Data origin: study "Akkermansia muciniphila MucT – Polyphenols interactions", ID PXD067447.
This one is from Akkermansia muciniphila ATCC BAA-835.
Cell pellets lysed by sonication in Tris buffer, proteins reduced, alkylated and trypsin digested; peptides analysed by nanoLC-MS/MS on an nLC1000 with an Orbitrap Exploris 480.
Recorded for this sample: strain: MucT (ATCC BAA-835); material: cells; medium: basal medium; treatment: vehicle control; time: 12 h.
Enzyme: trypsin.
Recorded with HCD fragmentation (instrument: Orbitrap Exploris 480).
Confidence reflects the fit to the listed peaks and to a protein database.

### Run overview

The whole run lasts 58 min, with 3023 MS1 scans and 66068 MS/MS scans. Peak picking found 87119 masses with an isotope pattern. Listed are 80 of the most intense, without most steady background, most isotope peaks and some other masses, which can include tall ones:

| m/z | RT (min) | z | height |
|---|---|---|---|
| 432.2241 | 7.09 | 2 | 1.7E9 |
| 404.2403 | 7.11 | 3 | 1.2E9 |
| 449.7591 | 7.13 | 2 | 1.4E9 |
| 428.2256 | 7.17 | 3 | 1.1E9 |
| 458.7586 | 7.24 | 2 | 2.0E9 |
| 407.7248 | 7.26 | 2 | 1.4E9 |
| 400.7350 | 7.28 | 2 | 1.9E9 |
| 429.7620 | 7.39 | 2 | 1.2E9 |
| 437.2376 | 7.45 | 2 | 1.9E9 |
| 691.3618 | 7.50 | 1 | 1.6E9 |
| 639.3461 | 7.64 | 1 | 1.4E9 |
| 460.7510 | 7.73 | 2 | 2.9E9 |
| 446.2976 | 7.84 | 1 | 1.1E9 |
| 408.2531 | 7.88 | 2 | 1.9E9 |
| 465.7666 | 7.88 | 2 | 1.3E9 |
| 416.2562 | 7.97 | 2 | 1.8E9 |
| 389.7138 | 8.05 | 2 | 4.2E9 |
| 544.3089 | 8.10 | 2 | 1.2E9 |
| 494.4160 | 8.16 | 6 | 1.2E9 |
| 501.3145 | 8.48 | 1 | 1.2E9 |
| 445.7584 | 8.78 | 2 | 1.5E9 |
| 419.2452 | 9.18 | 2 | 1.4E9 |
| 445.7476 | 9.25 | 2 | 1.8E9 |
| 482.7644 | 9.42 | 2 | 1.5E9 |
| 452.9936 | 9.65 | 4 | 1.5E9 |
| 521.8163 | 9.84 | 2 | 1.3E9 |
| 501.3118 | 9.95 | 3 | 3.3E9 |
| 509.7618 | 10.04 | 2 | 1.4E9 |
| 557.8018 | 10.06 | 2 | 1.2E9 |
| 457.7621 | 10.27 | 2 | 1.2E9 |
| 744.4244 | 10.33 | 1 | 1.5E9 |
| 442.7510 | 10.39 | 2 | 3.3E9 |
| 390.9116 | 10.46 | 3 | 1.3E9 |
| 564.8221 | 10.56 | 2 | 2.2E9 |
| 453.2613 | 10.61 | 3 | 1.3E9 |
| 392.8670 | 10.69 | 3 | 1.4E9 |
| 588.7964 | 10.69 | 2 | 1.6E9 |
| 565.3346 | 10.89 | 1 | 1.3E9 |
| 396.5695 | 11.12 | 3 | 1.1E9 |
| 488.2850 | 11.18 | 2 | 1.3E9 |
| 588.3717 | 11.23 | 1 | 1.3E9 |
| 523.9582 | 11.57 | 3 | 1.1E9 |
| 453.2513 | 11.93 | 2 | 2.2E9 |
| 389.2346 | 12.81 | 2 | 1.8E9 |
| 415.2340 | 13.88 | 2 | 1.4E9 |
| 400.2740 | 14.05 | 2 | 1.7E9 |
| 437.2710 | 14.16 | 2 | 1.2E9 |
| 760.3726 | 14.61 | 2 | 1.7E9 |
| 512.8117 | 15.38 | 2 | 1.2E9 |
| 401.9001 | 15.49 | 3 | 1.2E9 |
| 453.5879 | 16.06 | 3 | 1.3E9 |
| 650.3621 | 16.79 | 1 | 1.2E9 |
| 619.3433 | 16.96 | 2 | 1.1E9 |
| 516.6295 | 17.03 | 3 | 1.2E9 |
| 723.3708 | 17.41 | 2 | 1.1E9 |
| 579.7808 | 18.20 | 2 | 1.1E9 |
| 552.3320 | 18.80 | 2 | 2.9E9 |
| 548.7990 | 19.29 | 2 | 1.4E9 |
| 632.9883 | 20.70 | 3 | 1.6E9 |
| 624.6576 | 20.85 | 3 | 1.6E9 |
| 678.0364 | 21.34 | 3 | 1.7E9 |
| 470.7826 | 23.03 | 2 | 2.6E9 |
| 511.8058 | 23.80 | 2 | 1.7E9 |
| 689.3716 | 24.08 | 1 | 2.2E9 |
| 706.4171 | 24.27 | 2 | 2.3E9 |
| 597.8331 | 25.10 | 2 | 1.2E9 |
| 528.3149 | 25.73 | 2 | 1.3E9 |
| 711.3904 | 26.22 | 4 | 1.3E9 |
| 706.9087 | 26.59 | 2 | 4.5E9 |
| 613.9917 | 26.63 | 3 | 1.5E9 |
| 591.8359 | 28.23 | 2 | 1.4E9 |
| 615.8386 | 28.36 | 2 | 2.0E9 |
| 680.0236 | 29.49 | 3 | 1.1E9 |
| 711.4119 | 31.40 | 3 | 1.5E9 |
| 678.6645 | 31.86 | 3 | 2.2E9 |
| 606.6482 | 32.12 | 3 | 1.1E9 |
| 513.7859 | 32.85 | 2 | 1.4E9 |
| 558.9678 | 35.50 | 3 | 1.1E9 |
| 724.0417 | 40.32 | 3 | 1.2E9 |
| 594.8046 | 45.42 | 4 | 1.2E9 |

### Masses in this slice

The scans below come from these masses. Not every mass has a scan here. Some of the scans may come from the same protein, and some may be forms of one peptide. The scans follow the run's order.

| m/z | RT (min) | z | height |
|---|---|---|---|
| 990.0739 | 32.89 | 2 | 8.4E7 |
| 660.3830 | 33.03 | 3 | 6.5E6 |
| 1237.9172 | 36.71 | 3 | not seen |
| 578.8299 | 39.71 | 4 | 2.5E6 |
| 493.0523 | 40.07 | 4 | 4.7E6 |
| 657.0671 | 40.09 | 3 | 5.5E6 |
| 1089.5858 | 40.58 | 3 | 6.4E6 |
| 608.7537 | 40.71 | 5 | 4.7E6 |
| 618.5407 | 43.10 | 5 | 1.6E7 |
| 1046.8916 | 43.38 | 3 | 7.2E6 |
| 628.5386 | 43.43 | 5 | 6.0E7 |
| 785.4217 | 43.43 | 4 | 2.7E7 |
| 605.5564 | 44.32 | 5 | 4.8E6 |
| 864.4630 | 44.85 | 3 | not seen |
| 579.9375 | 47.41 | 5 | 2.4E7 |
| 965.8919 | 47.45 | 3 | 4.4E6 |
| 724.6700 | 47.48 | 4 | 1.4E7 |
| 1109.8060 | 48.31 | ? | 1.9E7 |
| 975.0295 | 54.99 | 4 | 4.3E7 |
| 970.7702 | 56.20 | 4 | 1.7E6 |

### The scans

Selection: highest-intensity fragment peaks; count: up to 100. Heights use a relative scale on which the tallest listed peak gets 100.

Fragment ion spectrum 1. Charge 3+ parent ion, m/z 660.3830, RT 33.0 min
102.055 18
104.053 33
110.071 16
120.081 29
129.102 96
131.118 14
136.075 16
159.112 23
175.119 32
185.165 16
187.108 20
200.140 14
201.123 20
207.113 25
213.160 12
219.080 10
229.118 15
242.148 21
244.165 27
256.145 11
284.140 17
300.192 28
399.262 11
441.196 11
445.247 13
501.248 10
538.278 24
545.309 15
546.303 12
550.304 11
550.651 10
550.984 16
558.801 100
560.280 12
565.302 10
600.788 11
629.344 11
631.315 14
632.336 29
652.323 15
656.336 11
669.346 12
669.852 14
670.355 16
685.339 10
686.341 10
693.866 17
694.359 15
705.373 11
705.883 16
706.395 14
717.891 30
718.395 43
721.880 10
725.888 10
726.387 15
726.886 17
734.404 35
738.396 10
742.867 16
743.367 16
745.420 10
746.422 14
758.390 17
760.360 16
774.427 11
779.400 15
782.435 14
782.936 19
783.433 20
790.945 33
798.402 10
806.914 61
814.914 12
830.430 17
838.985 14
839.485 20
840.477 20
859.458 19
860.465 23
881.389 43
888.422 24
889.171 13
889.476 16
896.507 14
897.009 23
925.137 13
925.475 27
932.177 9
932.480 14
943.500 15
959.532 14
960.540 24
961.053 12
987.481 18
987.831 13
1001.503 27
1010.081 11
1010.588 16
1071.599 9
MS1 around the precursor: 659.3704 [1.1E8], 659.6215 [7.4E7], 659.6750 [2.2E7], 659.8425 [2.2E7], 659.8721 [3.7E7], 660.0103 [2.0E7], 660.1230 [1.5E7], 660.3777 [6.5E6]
Assignment: SVIVIGPELKLNQC(pam)GLPK, favoured, 70%
What each peak is: 244.165 [y2] | 830.430 [y7] | 943.500 [y8] | 1071.599 [y9] | 705.883 [y12++] | 734.404 [y13++] | 790.945 [y14++] | 840.477 [y15++] | 897.009 [y16++] | 187.108 [b2] | 300.192 [b3] | 399.262 [b4] | 783.433 [b14++] | 129.102 [y1-H2O] | 725.888 [y13-NH3++] | 782.435 [y14-NH3++] | 774.427 [b14-H2O++] | 159.112 [a2] | 102.055 [imm E] | 726.387 [y13-NH3++ 13C] | 726.886 [y13-NH3++ 13C2] | 782.936 [y14-NH3++ 13C]

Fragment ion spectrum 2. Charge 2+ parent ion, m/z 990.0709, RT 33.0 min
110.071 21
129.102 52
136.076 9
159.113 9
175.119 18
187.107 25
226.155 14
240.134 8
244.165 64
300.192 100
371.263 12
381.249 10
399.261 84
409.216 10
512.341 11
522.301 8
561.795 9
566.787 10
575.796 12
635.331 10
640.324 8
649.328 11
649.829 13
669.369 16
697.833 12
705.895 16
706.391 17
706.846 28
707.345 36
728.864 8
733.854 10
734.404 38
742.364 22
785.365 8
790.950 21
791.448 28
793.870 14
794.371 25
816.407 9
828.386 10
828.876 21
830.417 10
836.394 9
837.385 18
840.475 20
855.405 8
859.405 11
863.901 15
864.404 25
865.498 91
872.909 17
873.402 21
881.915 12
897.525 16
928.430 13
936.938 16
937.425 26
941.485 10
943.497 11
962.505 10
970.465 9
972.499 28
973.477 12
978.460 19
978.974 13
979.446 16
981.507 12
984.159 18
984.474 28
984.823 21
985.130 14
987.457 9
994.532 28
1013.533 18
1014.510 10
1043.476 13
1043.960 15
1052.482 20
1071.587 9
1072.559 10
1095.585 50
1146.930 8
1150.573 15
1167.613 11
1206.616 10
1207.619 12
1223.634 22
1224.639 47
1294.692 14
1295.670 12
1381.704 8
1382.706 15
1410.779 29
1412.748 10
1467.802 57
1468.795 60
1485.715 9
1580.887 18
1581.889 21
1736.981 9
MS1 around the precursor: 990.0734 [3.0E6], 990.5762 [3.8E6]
Assignment: SVIVIGPELKLNQC(pam)GLPK, favoured, 70%
What each peak is: 244.165 [y2] | 830.417 [y7] | 943.497 [y8] | 1071.587 [y9] | 1410.779 [y12] | 705.895 [y12++] | 1467.802 [y13] | 734.404 [y13++] | 1580.887 [y14] | 790.950 [y14++] | 840.475 [y15++] | 187.107 [b2] | 300.192 [b3] | 399.261 [b4] | 512.341 [b5] | 129.102 [y1-H2O] | 226.155 [y2-H2O] | 381.249 [b4-H2O] | 159.113 [a2] | 371.263 [a4] | 706.391 [y12++ 13C] | 791.448 [y14++ 13C] | 1468.795 [y13 13C] | 1581.889 [y14 13C]

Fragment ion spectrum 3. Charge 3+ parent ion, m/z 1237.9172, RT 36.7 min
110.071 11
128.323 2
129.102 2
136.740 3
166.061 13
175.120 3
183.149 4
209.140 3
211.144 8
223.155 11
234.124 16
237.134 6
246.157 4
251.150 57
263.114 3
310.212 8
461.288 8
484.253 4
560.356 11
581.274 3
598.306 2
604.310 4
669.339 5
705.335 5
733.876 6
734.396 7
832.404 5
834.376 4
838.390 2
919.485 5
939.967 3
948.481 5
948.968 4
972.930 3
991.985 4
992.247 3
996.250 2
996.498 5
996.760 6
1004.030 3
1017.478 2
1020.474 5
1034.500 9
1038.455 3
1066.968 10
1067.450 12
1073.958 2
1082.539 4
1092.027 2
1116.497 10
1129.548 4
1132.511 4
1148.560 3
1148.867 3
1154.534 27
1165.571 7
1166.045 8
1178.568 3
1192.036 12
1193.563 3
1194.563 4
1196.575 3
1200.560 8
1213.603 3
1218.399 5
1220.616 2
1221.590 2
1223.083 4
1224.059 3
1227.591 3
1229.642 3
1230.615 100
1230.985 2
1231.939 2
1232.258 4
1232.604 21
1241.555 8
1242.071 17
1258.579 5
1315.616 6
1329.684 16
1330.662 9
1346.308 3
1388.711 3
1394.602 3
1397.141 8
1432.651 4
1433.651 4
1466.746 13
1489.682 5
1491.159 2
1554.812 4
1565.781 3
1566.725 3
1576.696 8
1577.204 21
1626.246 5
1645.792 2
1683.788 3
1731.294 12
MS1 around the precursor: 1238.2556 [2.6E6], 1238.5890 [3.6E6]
Assignment: LHPLVC(pam)NAYNADFDGDQMAVHVPLSVEAQMEAR, probable, 90%
What each peak is: 175.120 [y1] | 246.157 [y2] | 705.335 [y6] | 834.376 [y7] | 1020.474 [y9] | 1230.615 [y11] | 1329.684 [y12] | 1466.746 [y13] | 733.876 [y13++] | 948.481 [y17++] | 1034.500 [y19++] | 1092.027 [y20++] | 1165.571 [y21++] | 1223.083 [y22++] | 1258.579 [y23++] | 1315.616 [y24++] | 1397.141 [y25++] | 1432.651 [y26++] | 1489.682 [y27++] | 1576.696 [y28++] | 1626.246 [y29++] | 1731.294 [y31++] | 1154.534 [y31+++] | 251.150 [b2] | 461.288 [b4] | 560.356 [b5] | 734.396 [b6] | 919.485 [b8] | 1082.539 [b9] | 1196.575 [b10] | 972.930 [b17++] | 1038.455 [b18++] | 1073.958 [b19++] | 1192.036 [b21++] | 1241.555 [b22++] | 1213.603 [y11-NH3] | 939.967 [y17-NH3++] | 1178.568 [b10-H2O] | 1683.788 [b15-H2O] | 223.155 [a2] | 1232.258 [p-NH3+++] | 183.149 [PL-CO internal] | 209.140 [VH-CO internal] | 211.144 [PL internal] | 237.134 [VH internal] | 310.212 [PLV internal] | 598.306 [PLVC(pam)N internal] | 669.339 [PLVC(pam)NA internal] | 110.071 [imm H] | 1577.204 [y28++ 13C]

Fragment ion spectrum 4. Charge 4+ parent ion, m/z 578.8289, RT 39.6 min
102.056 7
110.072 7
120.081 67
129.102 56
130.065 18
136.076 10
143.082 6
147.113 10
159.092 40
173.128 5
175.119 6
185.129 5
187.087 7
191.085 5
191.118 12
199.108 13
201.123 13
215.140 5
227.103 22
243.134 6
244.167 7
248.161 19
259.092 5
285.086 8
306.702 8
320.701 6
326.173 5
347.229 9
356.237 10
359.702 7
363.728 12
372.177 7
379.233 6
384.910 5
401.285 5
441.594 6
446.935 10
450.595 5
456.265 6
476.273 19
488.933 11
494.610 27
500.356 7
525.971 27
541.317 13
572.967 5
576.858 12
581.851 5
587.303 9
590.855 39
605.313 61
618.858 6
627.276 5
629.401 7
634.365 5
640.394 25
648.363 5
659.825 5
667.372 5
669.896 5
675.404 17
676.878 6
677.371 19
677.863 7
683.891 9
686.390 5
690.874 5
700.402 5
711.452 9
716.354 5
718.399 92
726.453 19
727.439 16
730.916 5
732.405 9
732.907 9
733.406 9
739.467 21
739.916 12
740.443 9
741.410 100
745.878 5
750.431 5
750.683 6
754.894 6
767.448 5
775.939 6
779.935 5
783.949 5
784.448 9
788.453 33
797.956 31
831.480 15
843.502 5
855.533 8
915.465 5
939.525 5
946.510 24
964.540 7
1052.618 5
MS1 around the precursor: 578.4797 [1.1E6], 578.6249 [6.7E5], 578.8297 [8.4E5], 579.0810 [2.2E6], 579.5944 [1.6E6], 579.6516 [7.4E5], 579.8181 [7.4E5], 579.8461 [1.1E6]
Assignment: KLIDRKTPEVWDILEEVTK, secure, 99%
What each peak is: 147.113 [y1] | 248.161 [y2] | 347.229 [y3] | 476.273 [y4] | 605.313 [y5] | 718.399 [y6] | 359.702 [y6++] | 831.480 [y7] | 946.510 [y8] | 855.533 [b7] | 541.317 [b9++] | 590.855 [b10++] | 683.891 [b11++] | 456.265 [b11+++] | 741.410 [b12++] | 494.610 [b12+++] | 797.956 [b13++] | 129.102 [y1-H2O] | 587.303 [y5-H2O] | 581.851 [b10-H2O++] | 732.405 [b12-H2O++] | 173.128 [VT-CO internal] | 199.108 [TP internal] | 201.123 [VT internal] | 215.140 [LE-CO internal] | 227.103 [PE internal] | 243.134 [LE internal] | 259.092 [EE internal] | 326.173 [PEV internal] | 372.177 [LEE internal] | 627.276 [PEVWD internal] | 102.056 [imm E] | 159.092 [imm W] | 732.907 [b12-H2O++ 13C] | 733.406 [b12-H2O++ 13C2]

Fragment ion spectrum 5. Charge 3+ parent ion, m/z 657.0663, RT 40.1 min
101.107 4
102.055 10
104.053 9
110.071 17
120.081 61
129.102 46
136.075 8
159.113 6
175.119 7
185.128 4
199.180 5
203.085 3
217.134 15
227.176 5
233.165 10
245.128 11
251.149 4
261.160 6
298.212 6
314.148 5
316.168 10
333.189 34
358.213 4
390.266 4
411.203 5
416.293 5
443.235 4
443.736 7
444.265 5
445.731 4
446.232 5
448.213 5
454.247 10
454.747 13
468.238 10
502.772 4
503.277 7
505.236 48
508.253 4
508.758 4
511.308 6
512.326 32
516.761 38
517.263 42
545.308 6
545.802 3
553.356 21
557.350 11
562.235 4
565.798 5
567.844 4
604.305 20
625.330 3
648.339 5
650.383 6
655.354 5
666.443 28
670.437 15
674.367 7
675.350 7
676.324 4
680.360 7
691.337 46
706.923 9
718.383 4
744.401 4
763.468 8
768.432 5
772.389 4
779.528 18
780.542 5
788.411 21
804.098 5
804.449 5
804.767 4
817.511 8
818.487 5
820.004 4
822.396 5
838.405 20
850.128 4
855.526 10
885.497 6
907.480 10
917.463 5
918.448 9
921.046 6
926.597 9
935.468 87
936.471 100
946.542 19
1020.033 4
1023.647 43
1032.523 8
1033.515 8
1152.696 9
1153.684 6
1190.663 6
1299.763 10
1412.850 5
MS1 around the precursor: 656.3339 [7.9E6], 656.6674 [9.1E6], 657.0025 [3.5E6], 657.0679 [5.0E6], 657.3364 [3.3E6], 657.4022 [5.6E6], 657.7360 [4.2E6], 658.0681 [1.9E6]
Assignment: KMALILFEPFIIHRLK, secure, 99%
What each peak is: 416.293 [y3] | 553.356 [y4] | 666.443 [y5] | 779.528 [y6] | 390.266 [y6++] | 926.597 [y7] | 1023.647 [y8] | 512.326 [y8++] | 1152.696 [y9] | 1299.763 [y10] | 650.383 [y10++] | 1412.850 [y11] | 706.923 [y11++] | 763.468 [y12++] | 820.004 [y13++] | 855.526 [y14++] | 921.046 [y15++] | 444.265 [b4] | 557.350 [b5] | 670.437 [b6] | 817.511 [b7] | 946.542 [b8] | 1190.663 [b10] | 129.102 [y1-H2O] | 567.844 [y9-H2O++] | 314.148 [b3-NH3] | 768.432 [b13-H2O++] | 101.107 [a1] | 298.212 [ALI internal] | 316.168 [MAL internal] | 358.213 [PFI internal] | 102.055 [imm E] | 104.053 [imm M] | 110.071 [imm H] | 120.081 [imm F]

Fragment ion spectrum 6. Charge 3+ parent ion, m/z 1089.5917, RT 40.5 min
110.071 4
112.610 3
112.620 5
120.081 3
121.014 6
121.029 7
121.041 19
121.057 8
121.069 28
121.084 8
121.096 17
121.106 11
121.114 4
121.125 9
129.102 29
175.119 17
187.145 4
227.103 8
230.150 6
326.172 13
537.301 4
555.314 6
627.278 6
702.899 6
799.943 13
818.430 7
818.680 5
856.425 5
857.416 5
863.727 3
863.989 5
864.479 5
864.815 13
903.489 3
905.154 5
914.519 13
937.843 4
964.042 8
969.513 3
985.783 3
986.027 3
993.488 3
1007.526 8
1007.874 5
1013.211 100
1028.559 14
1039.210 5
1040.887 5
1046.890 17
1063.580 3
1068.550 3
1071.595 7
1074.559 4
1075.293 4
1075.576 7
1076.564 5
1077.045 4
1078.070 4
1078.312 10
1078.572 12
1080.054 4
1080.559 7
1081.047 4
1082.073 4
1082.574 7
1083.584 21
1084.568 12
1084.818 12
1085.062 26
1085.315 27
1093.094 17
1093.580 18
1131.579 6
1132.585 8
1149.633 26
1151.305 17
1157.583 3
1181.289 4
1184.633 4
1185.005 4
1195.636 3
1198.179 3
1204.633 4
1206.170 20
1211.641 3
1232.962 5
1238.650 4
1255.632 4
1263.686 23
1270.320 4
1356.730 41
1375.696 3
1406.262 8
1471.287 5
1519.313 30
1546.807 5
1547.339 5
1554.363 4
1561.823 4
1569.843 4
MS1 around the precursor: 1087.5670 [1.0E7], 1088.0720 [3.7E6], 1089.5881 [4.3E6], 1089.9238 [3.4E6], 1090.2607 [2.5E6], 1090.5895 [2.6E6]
Assignment: KTPEVWDILEEVTKGHPVMLNRAPTLHR, secure, 99%
What each peak is: 175.119 [y1] | 702.899 [y12++] | 799.943 [y14++] | 863.989 [y15++] | 914.519 [y16++] | 964.042 [y17++] | 1028.559 [y18++] | 1093.094 [y19++] | 1149.633 [y20++] | 1206.170 [y21++] | 1263.686 [y22++] | 1356.730 [y23++] | 1406.262 [y24++] | 1519.313 [y26++] | 1013.211 [y26+++] | 1569.843 [y27++] | 1046.890 [y27+++] | 230.150 [b2] | 555.314 [b5] | 856.425 [b7] | 969.513 [b8] | 1082.574 [b9] | 1211.641 [b10] | 1546.807 [b27++] | 1084.568 [y19-NH3++] | 537.301 [b5-H2O] | 1083.584 [p-H2O+++] | 326.172 [PEV internal] | 627.278 [PEVWD internal] | 110.071 [imm H] | 1085.062 [y19-NH3++ 13C]

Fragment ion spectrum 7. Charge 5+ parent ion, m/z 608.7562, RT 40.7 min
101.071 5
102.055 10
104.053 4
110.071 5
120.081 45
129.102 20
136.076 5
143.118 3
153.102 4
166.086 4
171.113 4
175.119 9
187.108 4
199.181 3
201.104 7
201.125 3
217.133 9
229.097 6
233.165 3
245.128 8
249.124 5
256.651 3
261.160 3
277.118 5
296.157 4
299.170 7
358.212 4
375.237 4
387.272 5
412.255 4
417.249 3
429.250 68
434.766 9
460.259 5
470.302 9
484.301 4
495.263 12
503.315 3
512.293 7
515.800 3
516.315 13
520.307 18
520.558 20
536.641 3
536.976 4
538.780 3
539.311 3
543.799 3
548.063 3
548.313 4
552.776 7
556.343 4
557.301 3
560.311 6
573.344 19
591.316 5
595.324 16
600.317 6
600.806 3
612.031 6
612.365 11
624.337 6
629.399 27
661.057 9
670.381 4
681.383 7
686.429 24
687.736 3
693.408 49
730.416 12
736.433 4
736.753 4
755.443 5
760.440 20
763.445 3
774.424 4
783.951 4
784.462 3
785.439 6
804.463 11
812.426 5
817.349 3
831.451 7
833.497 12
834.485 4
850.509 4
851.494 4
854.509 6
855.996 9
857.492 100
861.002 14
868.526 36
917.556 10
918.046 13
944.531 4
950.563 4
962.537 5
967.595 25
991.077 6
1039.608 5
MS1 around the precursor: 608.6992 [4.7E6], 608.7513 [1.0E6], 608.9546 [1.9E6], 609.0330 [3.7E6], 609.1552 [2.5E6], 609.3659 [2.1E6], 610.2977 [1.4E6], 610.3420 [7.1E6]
Assignment: KM(ox)ALILFEPFIIHRLKELGYVHTVR, secure, 99%
What each peak is: 175.119 [y1] | 375.237 [y3] | 512.293 [y4] | 256.651 [y4++] | 774.424 [y6] | 831.451 [y7] | 944.531 [y8] | 804.463 [y13++] | 536.641 [y13+++] | 861.002 [y14++] | 917.556 [y15++] | 612.031 [y15+++] | 991.077 [y16++] | 661.057 [y16+++] | 1039.608 [y17++] | 693.408 [y17+++] | 736.433 [y18+++] | 460.259 [b4] | 573.344 [b5] | 686.429 [b6] | 833.497 [b7] | 417.249 [b7++] | 962.537 [b8] | 785.439 [b13++] | 358.212 [y3-NH3] | 495.263 [y4-NH3] | 595.324 [b10-NH3++] | 102.055 [imm E] | 104.053 [imm M] | 110.071 [imm H] | 120.081 [imm F] | 136.076 [imm Y] | 536.976 [y13+++ 13C] | 612.365 [y15+++ 13C]
Likely also present: IGQLKLTNVPMLEVLR, charge 3, m/z 608.70; its peaks: 171.113 [b2] | 299.170 [b3] | 387.272 [y3] | 412.255 [b4] | 516.315 [y4] | 629.399 [y5] | 760.440 [y6] | 857.492 [y7] | 868.526 [b8] | 967.595 [b9]

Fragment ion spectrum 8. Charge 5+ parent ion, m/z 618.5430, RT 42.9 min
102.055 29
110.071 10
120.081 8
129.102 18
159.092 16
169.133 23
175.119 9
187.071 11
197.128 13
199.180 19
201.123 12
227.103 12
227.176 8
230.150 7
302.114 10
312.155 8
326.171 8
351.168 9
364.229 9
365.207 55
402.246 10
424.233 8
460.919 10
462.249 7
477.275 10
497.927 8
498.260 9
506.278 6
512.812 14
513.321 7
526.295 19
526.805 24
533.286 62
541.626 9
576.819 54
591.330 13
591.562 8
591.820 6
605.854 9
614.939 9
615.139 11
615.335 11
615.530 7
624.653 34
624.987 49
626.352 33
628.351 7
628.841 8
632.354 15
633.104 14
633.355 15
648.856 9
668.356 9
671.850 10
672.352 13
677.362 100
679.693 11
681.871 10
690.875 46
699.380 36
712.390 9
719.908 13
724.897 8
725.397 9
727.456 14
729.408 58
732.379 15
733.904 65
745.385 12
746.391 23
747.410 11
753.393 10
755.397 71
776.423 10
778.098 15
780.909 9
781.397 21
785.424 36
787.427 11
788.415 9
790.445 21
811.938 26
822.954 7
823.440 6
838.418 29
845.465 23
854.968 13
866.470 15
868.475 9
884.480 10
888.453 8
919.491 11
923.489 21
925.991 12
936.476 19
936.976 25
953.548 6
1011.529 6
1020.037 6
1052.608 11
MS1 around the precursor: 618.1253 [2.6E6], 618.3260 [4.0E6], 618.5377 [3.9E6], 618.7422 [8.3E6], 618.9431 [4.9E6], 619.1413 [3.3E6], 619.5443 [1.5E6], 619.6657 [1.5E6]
Assignment: LIDRKTPEVWDILEEVTKGHPVMLNR, probable, 90%
What each peak is: 175.119 [y1] | 402.246 [y3] | 533.286 [y4] | 632.354 [y5] | 729.408 [y6] | 365.207 [y6++] | 866.470 [y7] | 923.489 [y8] | 462.249 [y8++] | 526.295 [y9++] | 576.819 [y10++] | 626.352 [y11++] | 690.875 [y12++] | 460.919 [y12+++] | 755.397 [y13++] | 811.938 [y14++] | 541.626 [y14+++] | 868.475 [y15++] | 925.991 [y16++] | 679.693 [y17+++] | 227.176 [b2] | 727.456 [b6] | 364.229 [b6++] | 953.548 [b8] | 477.275 [b8++] | 1052.608 [b9] | 526.805 [b9++] | 677.362 [b11++] | 733.904 [b12++] | 790.445 [b13++] | 854.968 [b14++] | 919.491 [b15++] | 787.427 [b20+++] | 615.335 [y5-NH3] | 712.390 [y6-NH3] | 681.871 [y12-H2O++] | 746.391 [y13-H2O++] | 668.356 [b11-H2O++] | 724.897 [b12-H2O++] | 725.397 [b12-NH3++] | 199.180 [a2] | 614.939 [p-H2O^5] | 615.139 [p-NH3^5] | 169.133 [PV-CO internal] | 197.128 [PV internal] | 201.123 [VT internal] | 227.103 [PE internal] | 230.150 [KT internal] | 302.114 [WD internal] | 326.171 [PEV internal] | 424.233 [TKGH internal] | 102.055 [imm E] | 110.071 [imm H] | 159.092 [imm W]

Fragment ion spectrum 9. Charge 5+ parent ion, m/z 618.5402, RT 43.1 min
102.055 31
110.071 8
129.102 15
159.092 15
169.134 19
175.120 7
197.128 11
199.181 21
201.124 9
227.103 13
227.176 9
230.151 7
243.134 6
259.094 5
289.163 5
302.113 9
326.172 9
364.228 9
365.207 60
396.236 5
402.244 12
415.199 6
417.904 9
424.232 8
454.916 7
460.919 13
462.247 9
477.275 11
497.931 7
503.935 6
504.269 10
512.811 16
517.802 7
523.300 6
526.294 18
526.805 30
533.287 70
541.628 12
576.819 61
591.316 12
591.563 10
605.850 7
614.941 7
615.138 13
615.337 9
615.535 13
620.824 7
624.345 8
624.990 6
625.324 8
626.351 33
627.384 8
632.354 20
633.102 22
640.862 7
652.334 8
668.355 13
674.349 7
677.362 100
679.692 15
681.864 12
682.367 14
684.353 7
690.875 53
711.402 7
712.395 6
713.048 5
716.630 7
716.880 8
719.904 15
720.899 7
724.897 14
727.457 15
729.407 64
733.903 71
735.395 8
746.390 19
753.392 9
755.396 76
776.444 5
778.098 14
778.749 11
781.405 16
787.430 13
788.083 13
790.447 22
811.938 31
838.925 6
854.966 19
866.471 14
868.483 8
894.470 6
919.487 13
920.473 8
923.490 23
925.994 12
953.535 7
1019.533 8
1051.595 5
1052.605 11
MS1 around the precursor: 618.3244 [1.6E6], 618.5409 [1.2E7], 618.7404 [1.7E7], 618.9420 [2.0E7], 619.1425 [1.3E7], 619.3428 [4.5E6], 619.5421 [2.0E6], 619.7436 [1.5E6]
Same precursor as scan 8 and at about the same time. The peaks in common include that scan's y12++, y12+++, y13++, y14++, y14+++, y15++, y16++ and y17+++.
Assignment: LIDRKTPEVWDILEEVTKGHPVMLNR, secure, 99%
What each peak is: 175.120 [y1] | 289.163 [y2] | 402.244 [y3] | 533.287 [y4] | 632.354 [y5] | 729.407 [y6] | 365.207 [y6++] | 866.471 [y7] | 923.490 [y8] | 462.247 [y8++] | 1051.595 [y9] | 526.294 [y9++] | 576.819 [y10++] | 626.351 [y11++] | 417.904 [y11+++] | 690.875 [y12++] | 460.919 [y12+++] | 755.396 [y13++] | 503.935 [y13+++] | 811.938 [y14++] | 541.628 [y14+++] | 868.483 [y15++] | 925.994 [y16++] | 679.692 [y17+++] | 788.083 [y20+++] | 227.176 [b2] | 364.228 [b6++] | 953.535 [b8] | 477.275 [b8++] | 1052.605 [b9] | 526.805 [b9++] | 677.362 [b11++] | 733.903 [b12++] | 790.447 [b13++] | 854.966 [b14++] | 919.487 [b15++] | 787.430 [b20+++] | 615.337 [y5-NH3] | 681.864 [y12-H2O++] | 682.367 [y12-NH3++] | 746.390 [y13-H2O++] | 517.802 [b9-H2O++] | 668.355 [b11-H2O++] | 724.897 [b12-H2O++] | 199.181 [a2] | 614.941 [p-H2O^5] | 615.138 [p-NH3^5] | 169.134 [PV-CO internal] | 197.128 [PV internal] | 201.124 [VT internal] | 227.103 [PE internal] | 230.151 [KT internal] | 243.134 [LE internal] | 259.094 [EE internal] | 302.113 [WD internal] | 326.172 [PEV internal] | 415.199 [EVW internal] | 424.232 [TKGH internal] | 102.055 [imm E] | 110.071 [imm H] | 159.092 [imm W] | 504.269 [y13+++ 13C]

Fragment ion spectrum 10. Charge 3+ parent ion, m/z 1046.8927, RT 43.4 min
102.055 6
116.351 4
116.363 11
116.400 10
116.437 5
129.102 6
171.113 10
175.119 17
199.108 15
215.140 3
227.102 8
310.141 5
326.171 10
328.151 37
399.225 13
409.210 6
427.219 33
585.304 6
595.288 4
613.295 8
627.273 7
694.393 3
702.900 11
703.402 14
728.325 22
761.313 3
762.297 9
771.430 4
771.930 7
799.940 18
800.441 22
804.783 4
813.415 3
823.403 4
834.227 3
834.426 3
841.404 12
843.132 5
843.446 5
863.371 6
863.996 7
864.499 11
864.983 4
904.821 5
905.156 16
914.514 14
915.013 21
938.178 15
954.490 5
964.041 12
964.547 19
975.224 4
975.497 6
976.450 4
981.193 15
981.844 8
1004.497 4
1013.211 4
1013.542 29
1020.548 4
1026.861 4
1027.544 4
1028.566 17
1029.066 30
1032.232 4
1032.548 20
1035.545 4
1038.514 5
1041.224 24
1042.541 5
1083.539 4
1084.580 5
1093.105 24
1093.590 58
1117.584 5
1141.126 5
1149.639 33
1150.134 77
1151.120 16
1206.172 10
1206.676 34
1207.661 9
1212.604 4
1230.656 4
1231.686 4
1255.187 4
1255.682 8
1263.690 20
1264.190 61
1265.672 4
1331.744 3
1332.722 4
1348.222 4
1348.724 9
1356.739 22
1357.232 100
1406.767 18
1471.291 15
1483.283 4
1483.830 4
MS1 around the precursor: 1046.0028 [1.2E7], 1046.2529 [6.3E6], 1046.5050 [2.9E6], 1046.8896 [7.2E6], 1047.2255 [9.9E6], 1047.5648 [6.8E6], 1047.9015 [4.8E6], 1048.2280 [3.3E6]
Relative to scan 6, this peptide measures about 128.10 Da lighter. Shared peaks include scan 6's y17++, y18++, y19++, y20++, y21++, y22++, y23++ and y26+++. Moved by the same mass: that scan's b5 to 427.219 (b4 here), b7 to 728.325 (b6 here), b8 to 841.404 (b7 here), b9 to 954.490 (b8 here), b10 to 1083.539 (b9 here).
Assignment: TPEVWDILEEVTKGHPVMLNRAPTLHR, secure, 99%
What each peak is: 175.119 [y1] | 694.393 [y6] | 964.547 [y8] | 702.900 [y12++] | 771.430 [y13++] | 799.940 [y14++] | 863.996 [y15++] | 914.514 [y16++] | 964.041 [y17++] | 1028.566 [y18++] | 1093.105 [y19++] | 1149.639 [y20++] | 1206.172 [y21++] | 1263.690 [y22++] | 1356.739 [y23++] | 1013.211 [y26+++] | 199.108 [b2] | 328.151 [b3] | 427.219 [b4] | 613.295 [b5] | 728.325 [b6] | 841.404 [b7] | 954.490 [b8] | 1083.539 [b9] | 1084.580 [y19-NH3++] | 1141.126 [y20-NH3++] | 1255.187 [y22-NH3++] | 1348.222 [y23-NH3++] | 310.141 [b3-H2O] | 409.210 [b4-H2O] | 595.288 [b5-H2O] | 823.403 [b7-H2O] | 1348.724 [b24-H2O++] | 171.113 [a2] | 399.225 [a4] | 585.304 [a5] | 813.415 [a7] | 1041.224 [p-NH3+++] | 326.171 [PEV internal] | 627.273 [PEVWD internal] | 102.055 [imm E] | 703.402 [y12++ 13C] | 771.930 [y13++ 13C] | 800.441 [y14++ 13C] | 864.499 [y15++ 13C] | 915.013 [y16++ 13C] | 1029.066 [y18++ 13C] | 1150.134 [y20++ 13C] | 1255.682 [y22-NH3++ 13C]

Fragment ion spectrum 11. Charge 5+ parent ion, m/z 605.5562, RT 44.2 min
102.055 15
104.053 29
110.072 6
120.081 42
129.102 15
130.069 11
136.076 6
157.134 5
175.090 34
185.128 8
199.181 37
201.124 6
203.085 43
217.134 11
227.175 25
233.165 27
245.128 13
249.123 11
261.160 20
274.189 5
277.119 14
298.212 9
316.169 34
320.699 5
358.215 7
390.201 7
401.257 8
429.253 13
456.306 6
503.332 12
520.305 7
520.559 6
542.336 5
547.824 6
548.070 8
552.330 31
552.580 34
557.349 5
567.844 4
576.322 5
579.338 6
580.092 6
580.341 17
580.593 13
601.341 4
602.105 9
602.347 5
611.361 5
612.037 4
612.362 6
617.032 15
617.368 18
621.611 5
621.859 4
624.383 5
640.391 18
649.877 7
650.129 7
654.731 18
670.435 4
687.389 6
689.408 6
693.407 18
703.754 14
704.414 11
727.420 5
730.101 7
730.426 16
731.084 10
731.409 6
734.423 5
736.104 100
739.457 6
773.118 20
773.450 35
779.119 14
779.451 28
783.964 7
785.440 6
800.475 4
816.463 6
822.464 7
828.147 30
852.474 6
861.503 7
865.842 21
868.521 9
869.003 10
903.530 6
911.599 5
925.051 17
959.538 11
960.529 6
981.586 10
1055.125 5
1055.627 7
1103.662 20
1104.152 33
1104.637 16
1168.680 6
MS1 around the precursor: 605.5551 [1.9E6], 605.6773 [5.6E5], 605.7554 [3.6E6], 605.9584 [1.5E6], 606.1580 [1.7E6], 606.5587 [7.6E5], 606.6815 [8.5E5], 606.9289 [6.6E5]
Assignment: not identified

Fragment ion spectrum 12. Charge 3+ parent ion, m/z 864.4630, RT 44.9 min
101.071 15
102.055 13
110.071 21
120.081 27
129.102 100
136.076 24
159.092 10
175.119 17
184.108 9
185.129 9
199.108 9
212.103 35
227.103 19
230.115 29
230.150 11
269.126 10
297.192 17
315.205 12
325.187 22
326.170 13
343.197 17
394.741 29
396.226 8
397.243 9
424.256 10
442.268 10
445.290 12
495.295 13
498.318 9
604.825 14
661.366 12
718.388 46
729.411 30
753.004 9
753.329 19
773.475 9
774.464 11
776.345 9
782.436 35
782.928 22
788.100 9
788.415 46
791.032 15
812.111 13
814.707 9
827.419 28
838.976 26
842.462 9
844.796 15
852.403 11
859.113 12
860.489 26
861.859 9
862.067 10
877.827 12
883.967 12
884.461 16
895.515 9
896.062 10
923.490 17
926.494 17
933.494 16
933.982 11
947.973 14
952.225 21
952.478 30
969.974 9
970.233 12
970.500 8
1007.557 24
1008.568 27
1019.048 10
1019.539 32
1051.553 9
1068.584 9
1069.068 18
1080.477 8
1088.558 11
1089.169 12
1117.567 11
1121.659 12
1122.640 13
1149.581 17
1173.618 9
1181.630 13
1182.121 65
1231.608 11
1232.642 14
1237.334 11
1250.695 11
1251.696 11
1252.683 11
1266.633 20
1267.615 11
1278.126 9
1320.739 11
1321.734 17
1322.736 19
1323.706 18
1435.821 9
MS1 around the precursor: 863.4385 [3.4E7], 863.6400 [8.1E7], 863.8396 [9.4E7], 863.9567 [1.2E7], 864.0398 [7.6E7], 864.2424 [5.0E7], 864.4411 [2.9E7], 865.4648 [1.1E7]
Compared with scan 9, the neutral mass is about 497.30 Da lighter. Recurring here: that scan's y1, y6 and y8.
Assignment: KTPEVWDILEEVTKGHPVMLNR, probable, 90%
What each peak is: 175.119 [y1] | 729.411 [y6] | 923.490 [y8] | 1251.696 [y11] | 1019.048 [y17++] | 1068.584 [y18++] | 1181.630 [y20++] | 230.150 [b2] | 952.478 [b8-NH3] | 102.055 [imm E] | 110.071 [imm H] | 159.092 [imm W]
Likely also present: AGTLVAPNGWSPEHGPREDGVMHDQQLIAELFSNTIKAAR, charge 5, m/z 863.44; its peaks: 230.115 [b3] | 343.197 [b4] | 442.268 [b5] | 445.290 [y4] | 1320.739 [y12]

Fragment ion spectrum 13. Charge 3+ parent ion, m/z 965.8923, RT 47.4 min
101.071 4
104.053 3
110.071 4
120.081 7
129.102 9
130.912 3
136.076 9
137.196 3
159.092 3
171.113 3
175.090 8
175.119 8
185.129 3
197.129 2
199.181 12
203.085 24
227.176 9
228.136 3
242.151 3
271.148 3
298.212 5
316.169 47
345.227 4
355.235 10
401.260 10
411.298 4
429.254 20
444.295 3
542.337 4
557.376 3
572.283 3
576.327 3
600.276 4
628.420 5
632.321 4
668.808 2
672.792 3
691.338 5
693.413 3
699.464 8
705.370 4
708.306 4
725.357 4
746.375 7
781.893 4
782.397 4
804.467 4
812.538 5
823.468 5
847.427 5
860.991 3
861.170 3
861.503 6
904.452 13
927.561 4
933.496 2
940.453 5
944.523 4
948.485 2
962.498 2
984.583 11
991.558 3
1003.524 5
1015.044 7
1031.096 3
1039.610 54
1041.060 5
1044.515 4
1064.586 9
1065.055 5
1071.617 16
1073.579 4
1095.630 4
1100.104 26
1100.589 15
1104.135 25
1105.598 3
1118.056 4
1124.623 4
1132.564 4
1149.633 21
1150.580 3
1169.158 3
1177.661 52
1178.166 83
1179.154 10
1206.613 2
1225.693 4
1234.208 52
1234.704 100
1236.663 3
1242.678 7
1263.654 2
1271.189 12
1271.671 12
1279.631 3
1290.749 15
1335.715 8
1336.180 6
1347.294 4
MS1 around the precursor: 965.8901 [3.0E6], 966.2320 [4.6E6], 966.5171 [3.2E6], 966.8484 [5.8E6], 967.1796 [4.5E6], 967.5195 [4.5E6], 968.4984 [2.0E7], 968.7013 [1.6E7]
Compared with scan 7, the neutral mass is about 144.09 Da lighter. Shared peaks include that scan's y1, y8, y13++, y14++ and y17++. Moved by the same mass: that scan's b4 to 316.169 (b3 here), b5 to 429.254 (b4 here), b6 to 542.337 (b5 here).
Assignment: MALILFEPFIIHRLKELGYVHTVR, probable, 90%
What each peak is: 175.119 [y1] | 944.523 [y8] | 1073.579 [y9] | 804.467 [y13++] | 860.991 [y14++] | 1039.610 [y17++] | 1104.135 [y18++] | 1177.661 [y19++] | 1234.208 [y20++] | 1290.749 [y21++] | 1347.294 [y22++] | 203.085 [b2] | 316.169 [b3] | 429.254 [b4] | 542.337 [b5] | 1031.096 [y17-NH3++] | 1095.630 [y18-NH3++] | 1169.158 [y19-NH3++] | 1225.693 [y20-NH3++] | 175.090 [a2] | 401.260 [a4] | 298.212 [ALI internal] | 411.298 [ALIL internal] | 104.053 [imm M] | 110.071 [imm H] | 120.081 [imm F] | 136.076 [imm Y] | 1178.166 [y19++ 13C] | 1234.704 [y20++ 13C]

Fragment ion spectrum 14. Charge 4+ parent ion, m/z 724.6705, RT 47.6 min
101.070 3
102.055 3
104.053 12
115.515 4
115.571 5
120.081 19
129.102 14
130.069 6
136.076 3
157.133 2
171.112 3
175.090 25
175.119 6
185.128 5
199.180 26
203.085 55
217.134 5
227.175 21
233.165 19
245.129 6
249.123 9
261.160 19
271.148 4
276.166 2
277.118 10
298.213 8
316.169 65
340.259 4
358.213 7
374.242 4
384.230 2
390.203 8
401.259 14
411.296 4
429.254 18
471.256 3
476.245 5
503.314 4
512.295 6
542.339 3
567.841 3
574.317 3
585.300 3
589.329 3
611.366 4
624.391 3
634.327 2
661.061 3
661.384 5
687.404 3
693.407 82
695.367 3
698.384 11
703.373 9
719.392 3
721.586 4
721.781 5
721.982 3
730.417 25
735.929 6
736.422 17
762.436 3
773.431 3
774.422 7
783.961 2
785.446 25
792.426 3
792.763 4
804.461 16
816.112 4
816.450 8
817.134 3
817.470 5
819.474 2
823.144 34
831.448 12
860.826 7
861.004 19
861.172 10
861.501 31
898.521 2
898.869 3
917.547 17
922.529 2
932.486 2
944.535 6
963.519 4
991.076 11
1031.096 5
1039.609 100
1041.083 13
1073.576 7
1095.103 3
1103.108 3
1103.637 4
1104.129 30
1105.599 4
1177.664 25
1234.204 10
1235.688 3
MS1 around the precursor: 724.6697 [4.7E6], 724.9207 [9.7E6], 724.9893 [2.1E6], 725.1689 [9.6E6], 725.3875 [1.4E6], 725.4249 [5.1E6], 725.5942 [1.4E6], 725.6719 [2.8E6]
The same neutral mass as scan 13, in a different charge state and at about the same time. Recurring here: that scan's y8, y9, y13++, y14++, y17++, y18++, y19++ and y20++.
Assignment: MALILFEPFIIHRLKELGYVHTVR, secure, 99%
What each peak is: 175.119 [y1] | 512.295 [y4] | 611.366 [y5] | 774.422 [y6] | 831.448 [y7] | 944.535 [y8] | 1073.576 [y9] | 735.929 [y12++] | 804.461 [y13++] | 861.004 [y14++] | 917.547 [y15++] | 991.076 [y16++] | 661.061 [y16+++] | 1039.609 [y17++] | 693.407 [y17+++] | 1104.129 [y18++] | 736.422 [y18+++] | 1177.664 [y19++] | 785.446 [y19+++] | 1234.204 [y20++] | 823.144 [y20+++] | 860.826 [y21+++] | 898.521 [y22+++] | 203.085 [b2] | 316.169 [b3] | 429.254 [b4] | 542.339 [b5] | 762.436 [b19+++] | 358.213 [y3-NH3] | 1031.096 [y17-NH3++] | 175.090 [a2] | 401.259 [a4] | 157.133 [AL-CO internal] | 171.112 [LG internal] | 185.128 [AL internal] | 199.180 [LI-CO internal] | 217.134 [PF-CO internal] | 227.175 [LI internal] | 233.165 [LF-CO internal] | 245.129 [PF internal] | 249.123 [FE-CO internal] | 261.160 [LF internal] | 277.118 [FE internal] | 298.213 [ALI internal] | 340.259 [LIL internal] | 374.242 [ILF internal] | 390.203 [LFE internal] | 411.296 [ALIL internal] | 102.055 [imm E] | 104.053 [imm M] | 120.081 [imm F] | 136.076 [imm Y] | 861.501 [y14++ 13C]

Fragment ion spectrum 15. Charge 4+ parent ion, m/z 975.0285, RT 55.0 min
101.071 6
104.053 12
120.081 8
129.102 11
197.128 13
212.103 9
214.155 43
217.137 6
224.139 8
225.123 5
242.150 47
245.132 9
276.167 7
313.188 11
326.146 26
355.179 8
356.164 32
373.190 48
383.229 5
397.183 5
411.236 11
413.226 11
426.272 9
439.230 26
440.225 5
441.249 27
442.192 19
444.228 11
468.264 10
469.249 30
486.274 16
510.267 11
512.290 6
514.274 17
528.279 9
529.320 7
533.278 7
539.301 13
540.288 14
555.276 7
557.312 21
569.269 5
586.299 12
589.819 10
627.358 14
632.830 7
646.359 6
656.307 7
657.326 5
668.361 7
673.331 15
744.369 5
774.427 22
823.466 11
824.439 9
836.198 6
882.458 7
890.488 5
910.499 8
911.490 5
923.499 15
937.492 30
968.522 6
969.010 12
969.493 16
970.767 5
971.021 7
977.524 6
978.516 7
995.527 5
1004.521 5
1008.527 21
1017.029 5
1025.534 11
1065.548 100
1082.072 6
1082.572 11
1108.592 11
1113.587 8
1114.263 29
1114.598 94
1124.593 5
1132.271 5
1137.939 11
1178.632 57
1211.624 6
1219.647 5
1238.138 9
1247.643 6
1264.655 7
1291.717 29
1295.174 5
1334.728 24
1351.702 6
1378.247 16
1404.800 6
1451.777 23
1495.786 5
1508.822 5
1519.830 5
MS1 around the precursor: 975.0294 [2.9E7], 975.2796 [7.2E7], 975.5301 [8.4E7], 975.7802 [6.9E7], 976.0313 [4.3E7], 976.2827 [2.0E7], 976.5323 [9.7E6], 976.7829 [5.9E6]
Assignment: QLMLAPNNIFSPASGKPIATPTQDIILGAYFLTHTR, secure, 99%
What each peak is: 276.167 [y2] | 413.226 [y3] | 514.274 [y4] | 627.358 [y5] | 774.427 [y6] | 937.492 [y7] | 469.249 [y7++] | 1008.527 [y8] | 1065.548 [y9] | 533.278 [y9++] | 1178.632 [y10] | 589.819 [y10++] | 1291.717 [y11] | 646.359 [y11++] | 1404.800 [y12] | 1519.830 [y13] | 824.439 [y14++] | 923.499 [y16++] | 1114.598 [y20++] | 1334.728 [y25++] | 1378.247 [y26++] | 1451.777 [y27++] | 1114.263 [y31+++] | 1137.939 [y32+++] | 242.150 [b2] | 373.190 [b3] | 486.274 [b4] | 557.312 [b5] | 882.458 [b8] | 995.527 [b9] | 224.139 [b2-H2O] | 225.123 [b2-NH3] | 355.179 [b3-H2O] | 356.164 [b3-NH3] | 468.264 [b4-H2O] | 539.301 [b5-H2O] | 540.288 [b5-NH3] | 977.524 [b9-H2O] | 978.516 [b9-NH3] | 1124.593 [b10-H2O] | 1211.624 [b11-H2O] | 1238.138 [b24-H2O++] | 1295.174 [b25-NH3++] | 101.071 [a1] | 214.155 [a2] | 529.320 [a5] | 970.767 [p-NH3++++] | 212.103 [PN internal] | 217.137 [LM-CO internal] | 245.132 [LM internal] | 326.146 [PNN internal] | 383.229 [PIAT internal] | 397.183 [APNN internal] | 439.230 [PNNI internal] | 441.249 [PASGK internal] | 442.192 [PTQD internal] | 555.276 [PTQDI internal] | 586.299 [PNNIF internal] | 668.361 [PTQDII internal] | 673.331 [PNNIFS internal] | 104.053 [imm M] | 120.081 [imm F] | 971.021 [p-NH3++++ 13C]

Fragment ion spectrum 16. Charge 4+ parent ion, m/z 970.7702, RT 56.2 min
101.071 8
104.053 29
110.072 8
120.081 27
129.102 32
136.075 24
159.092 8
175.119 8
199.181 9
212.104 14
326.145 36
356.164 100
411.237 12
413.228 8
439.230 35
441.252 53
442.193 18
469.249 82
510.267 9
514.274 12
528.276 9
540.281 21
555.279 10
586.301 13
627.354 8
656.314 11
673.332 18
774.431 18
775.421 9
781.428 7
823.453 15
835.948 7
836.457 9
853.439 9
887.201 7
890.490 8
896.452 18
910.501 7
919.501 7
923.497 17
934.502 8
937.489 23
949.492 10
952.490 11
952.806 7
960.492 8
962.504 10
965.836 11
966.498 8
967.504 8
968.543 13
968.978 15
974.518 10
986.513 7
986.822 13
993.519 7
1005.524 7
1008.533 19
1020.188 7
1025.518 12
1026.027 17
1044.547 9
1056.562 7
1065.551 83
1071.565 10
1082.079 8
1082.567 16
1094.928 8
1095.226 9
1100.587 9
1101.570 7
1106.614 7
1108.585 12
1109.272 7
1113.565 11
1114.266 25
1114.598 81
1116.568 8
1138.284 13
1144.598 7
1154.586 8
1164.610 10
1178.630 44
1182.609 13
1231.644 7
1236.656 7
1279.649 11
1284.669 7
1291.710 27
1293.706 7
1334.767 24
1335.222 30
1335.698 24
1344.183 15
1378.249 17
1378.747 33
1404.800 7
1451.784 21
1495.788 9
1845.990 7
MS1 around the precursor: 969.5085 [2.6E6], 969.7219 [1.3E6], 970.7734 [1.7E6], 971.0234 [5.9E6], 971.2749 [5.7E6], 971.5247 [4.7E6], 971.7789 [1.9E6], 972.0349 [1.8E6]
Against scan 15, the neutral mass is about 17.03 Da lighter. Recurring here: scan 15's y10, y11, y12, y16++, y20++, y26++, y27++ and y31+++. Shifted by that mass: that scan's b3 to 356.164, b4 to 469.249, b5 to 540.281.
Assignment: (pyro)-QLMLAPNNIFSPASGKPIATPTQDIILGAYFLTHTR, secure, 99%
What each peak is: 175.119 [y1] | 413.228 [y3] | 514.274 [y4] | 627.354 [y5] | 774.431 [y6] | 937.489 [y7] | 1008.533 [y8] | 1065.551 [y9] | 1178.630 [y10] | 1291.710 [y11] | 1404.800 [y12] | 1845.990 [y16] | 923.497 [y16++] | 1114.598 [y20++] | 1378.249 [y26++] | 1451.784 [y27++] | 1114.266 [y31+++] | 356.164 [b3] | 469.249 [b4] | 540.281 [b5] | 967.504 [b19++] | 960.492 [b9-H2O] | 1108.585 [b22-NH3++] | 441.252 [a4] | 966.498 [p-NH3++++] | 212.104 [PN internal] | 326.145 [PNN internal] | 439.230 [PNNI internal] | 442.193 [PTQD internal] | 555.279 [PTQDI internal] | 586.301 [PNNIF internal] | 673.332 [PNNIFS internal] | 101.071 [imm Q] | 104.053 [imm M] | 110.072 [imm H] | 120.081 [imm F] | 136.075 [imm Y] | 1378.747 [y26++ 13C]

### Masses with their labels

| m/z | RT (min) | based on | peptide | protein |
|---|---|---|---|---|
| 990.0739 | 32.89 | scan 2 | SVIVIGPELKLNQC(pam)GLPK (uncertain) | rpoC, if the peptide is right |
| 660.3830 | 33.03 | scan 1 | SVIVIGPELKLNQC(pam)GLPK (uncertain) | rpoC, if the peptide is right |
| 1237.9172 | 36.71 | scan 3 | LHPLVC(pam)NAYNADFDGDQMAVHVPLSVEAQMEAR | rpoC |
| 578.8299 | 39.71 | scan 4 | KLIDRKTPEVWDILEEVTK | rpoC |
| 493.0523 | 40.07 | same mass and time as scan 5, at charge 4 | KMALILFEPFIIHRLK | rpoC |
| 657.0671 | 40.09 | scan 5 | KMALILFEPFIIHRLK | rpoC |
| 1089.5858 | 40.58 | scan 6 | KTPEVWDILEEVTKGHPVMLNRAPTLHR | rpoC |
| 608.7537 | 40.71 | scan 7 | KM(ox)ALILFEPFIIHRLKELGYVHTVR | rpoC |
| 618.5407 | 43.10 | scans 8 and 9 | LIDRKTPEVWDILEEVTKGHPVMLNR | rpoC |
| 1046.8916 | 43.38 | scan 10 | TPEVWDILEEVTKGHPVMLNRAPTLHR | rpoC |
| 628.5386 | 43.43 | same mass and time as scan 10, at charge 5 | TPEVWDILEEVTKGHPVMLNRAPTLHR | rpoC |
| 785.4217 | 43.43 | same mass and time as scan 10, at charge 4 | TPEVWDILEEVTKGHPVMLNRAPTLHR | rpoC |
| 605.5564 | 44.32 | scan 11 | unknown | - |
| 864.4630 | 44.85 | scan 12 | KTPEVWDILEEVTKGHPVMLNR | rpoC |
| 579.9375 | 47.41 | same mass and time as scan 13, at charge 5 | MALILFEPFIIHRLKELGYVHTVR | rpoC |
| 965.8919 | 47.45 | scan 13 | MALILFEPFIIHRLKELGYVHTVR | rpoC |
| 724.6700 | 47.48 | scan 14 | MALILFEPFIIHRLKELGYVHTVR | rpoC |
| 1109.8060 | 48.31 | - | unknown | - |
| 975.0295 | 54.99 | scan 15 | QLMLAPNNIFSPASGKPIATPTQDIILGAYFLTHTR | rpoC |
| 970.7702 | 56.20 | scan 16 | (pyro)-QLMLAPNNIFSPASGKPIATPTQDIILGAYFLTHTR | rpoC |

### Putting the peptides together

- Scans 3, 4, 5, 6, 7, 8, 9, 10, 12, 13, 14, 15 and 16: 10 peptides of DNA-directed RNA polymerase subunit beta' (rpoC, B2UQY1). These scans cover residues 375-399, 403-435 and 453-521 of its 1398 residues. Scans 1 and 2 may belong here too.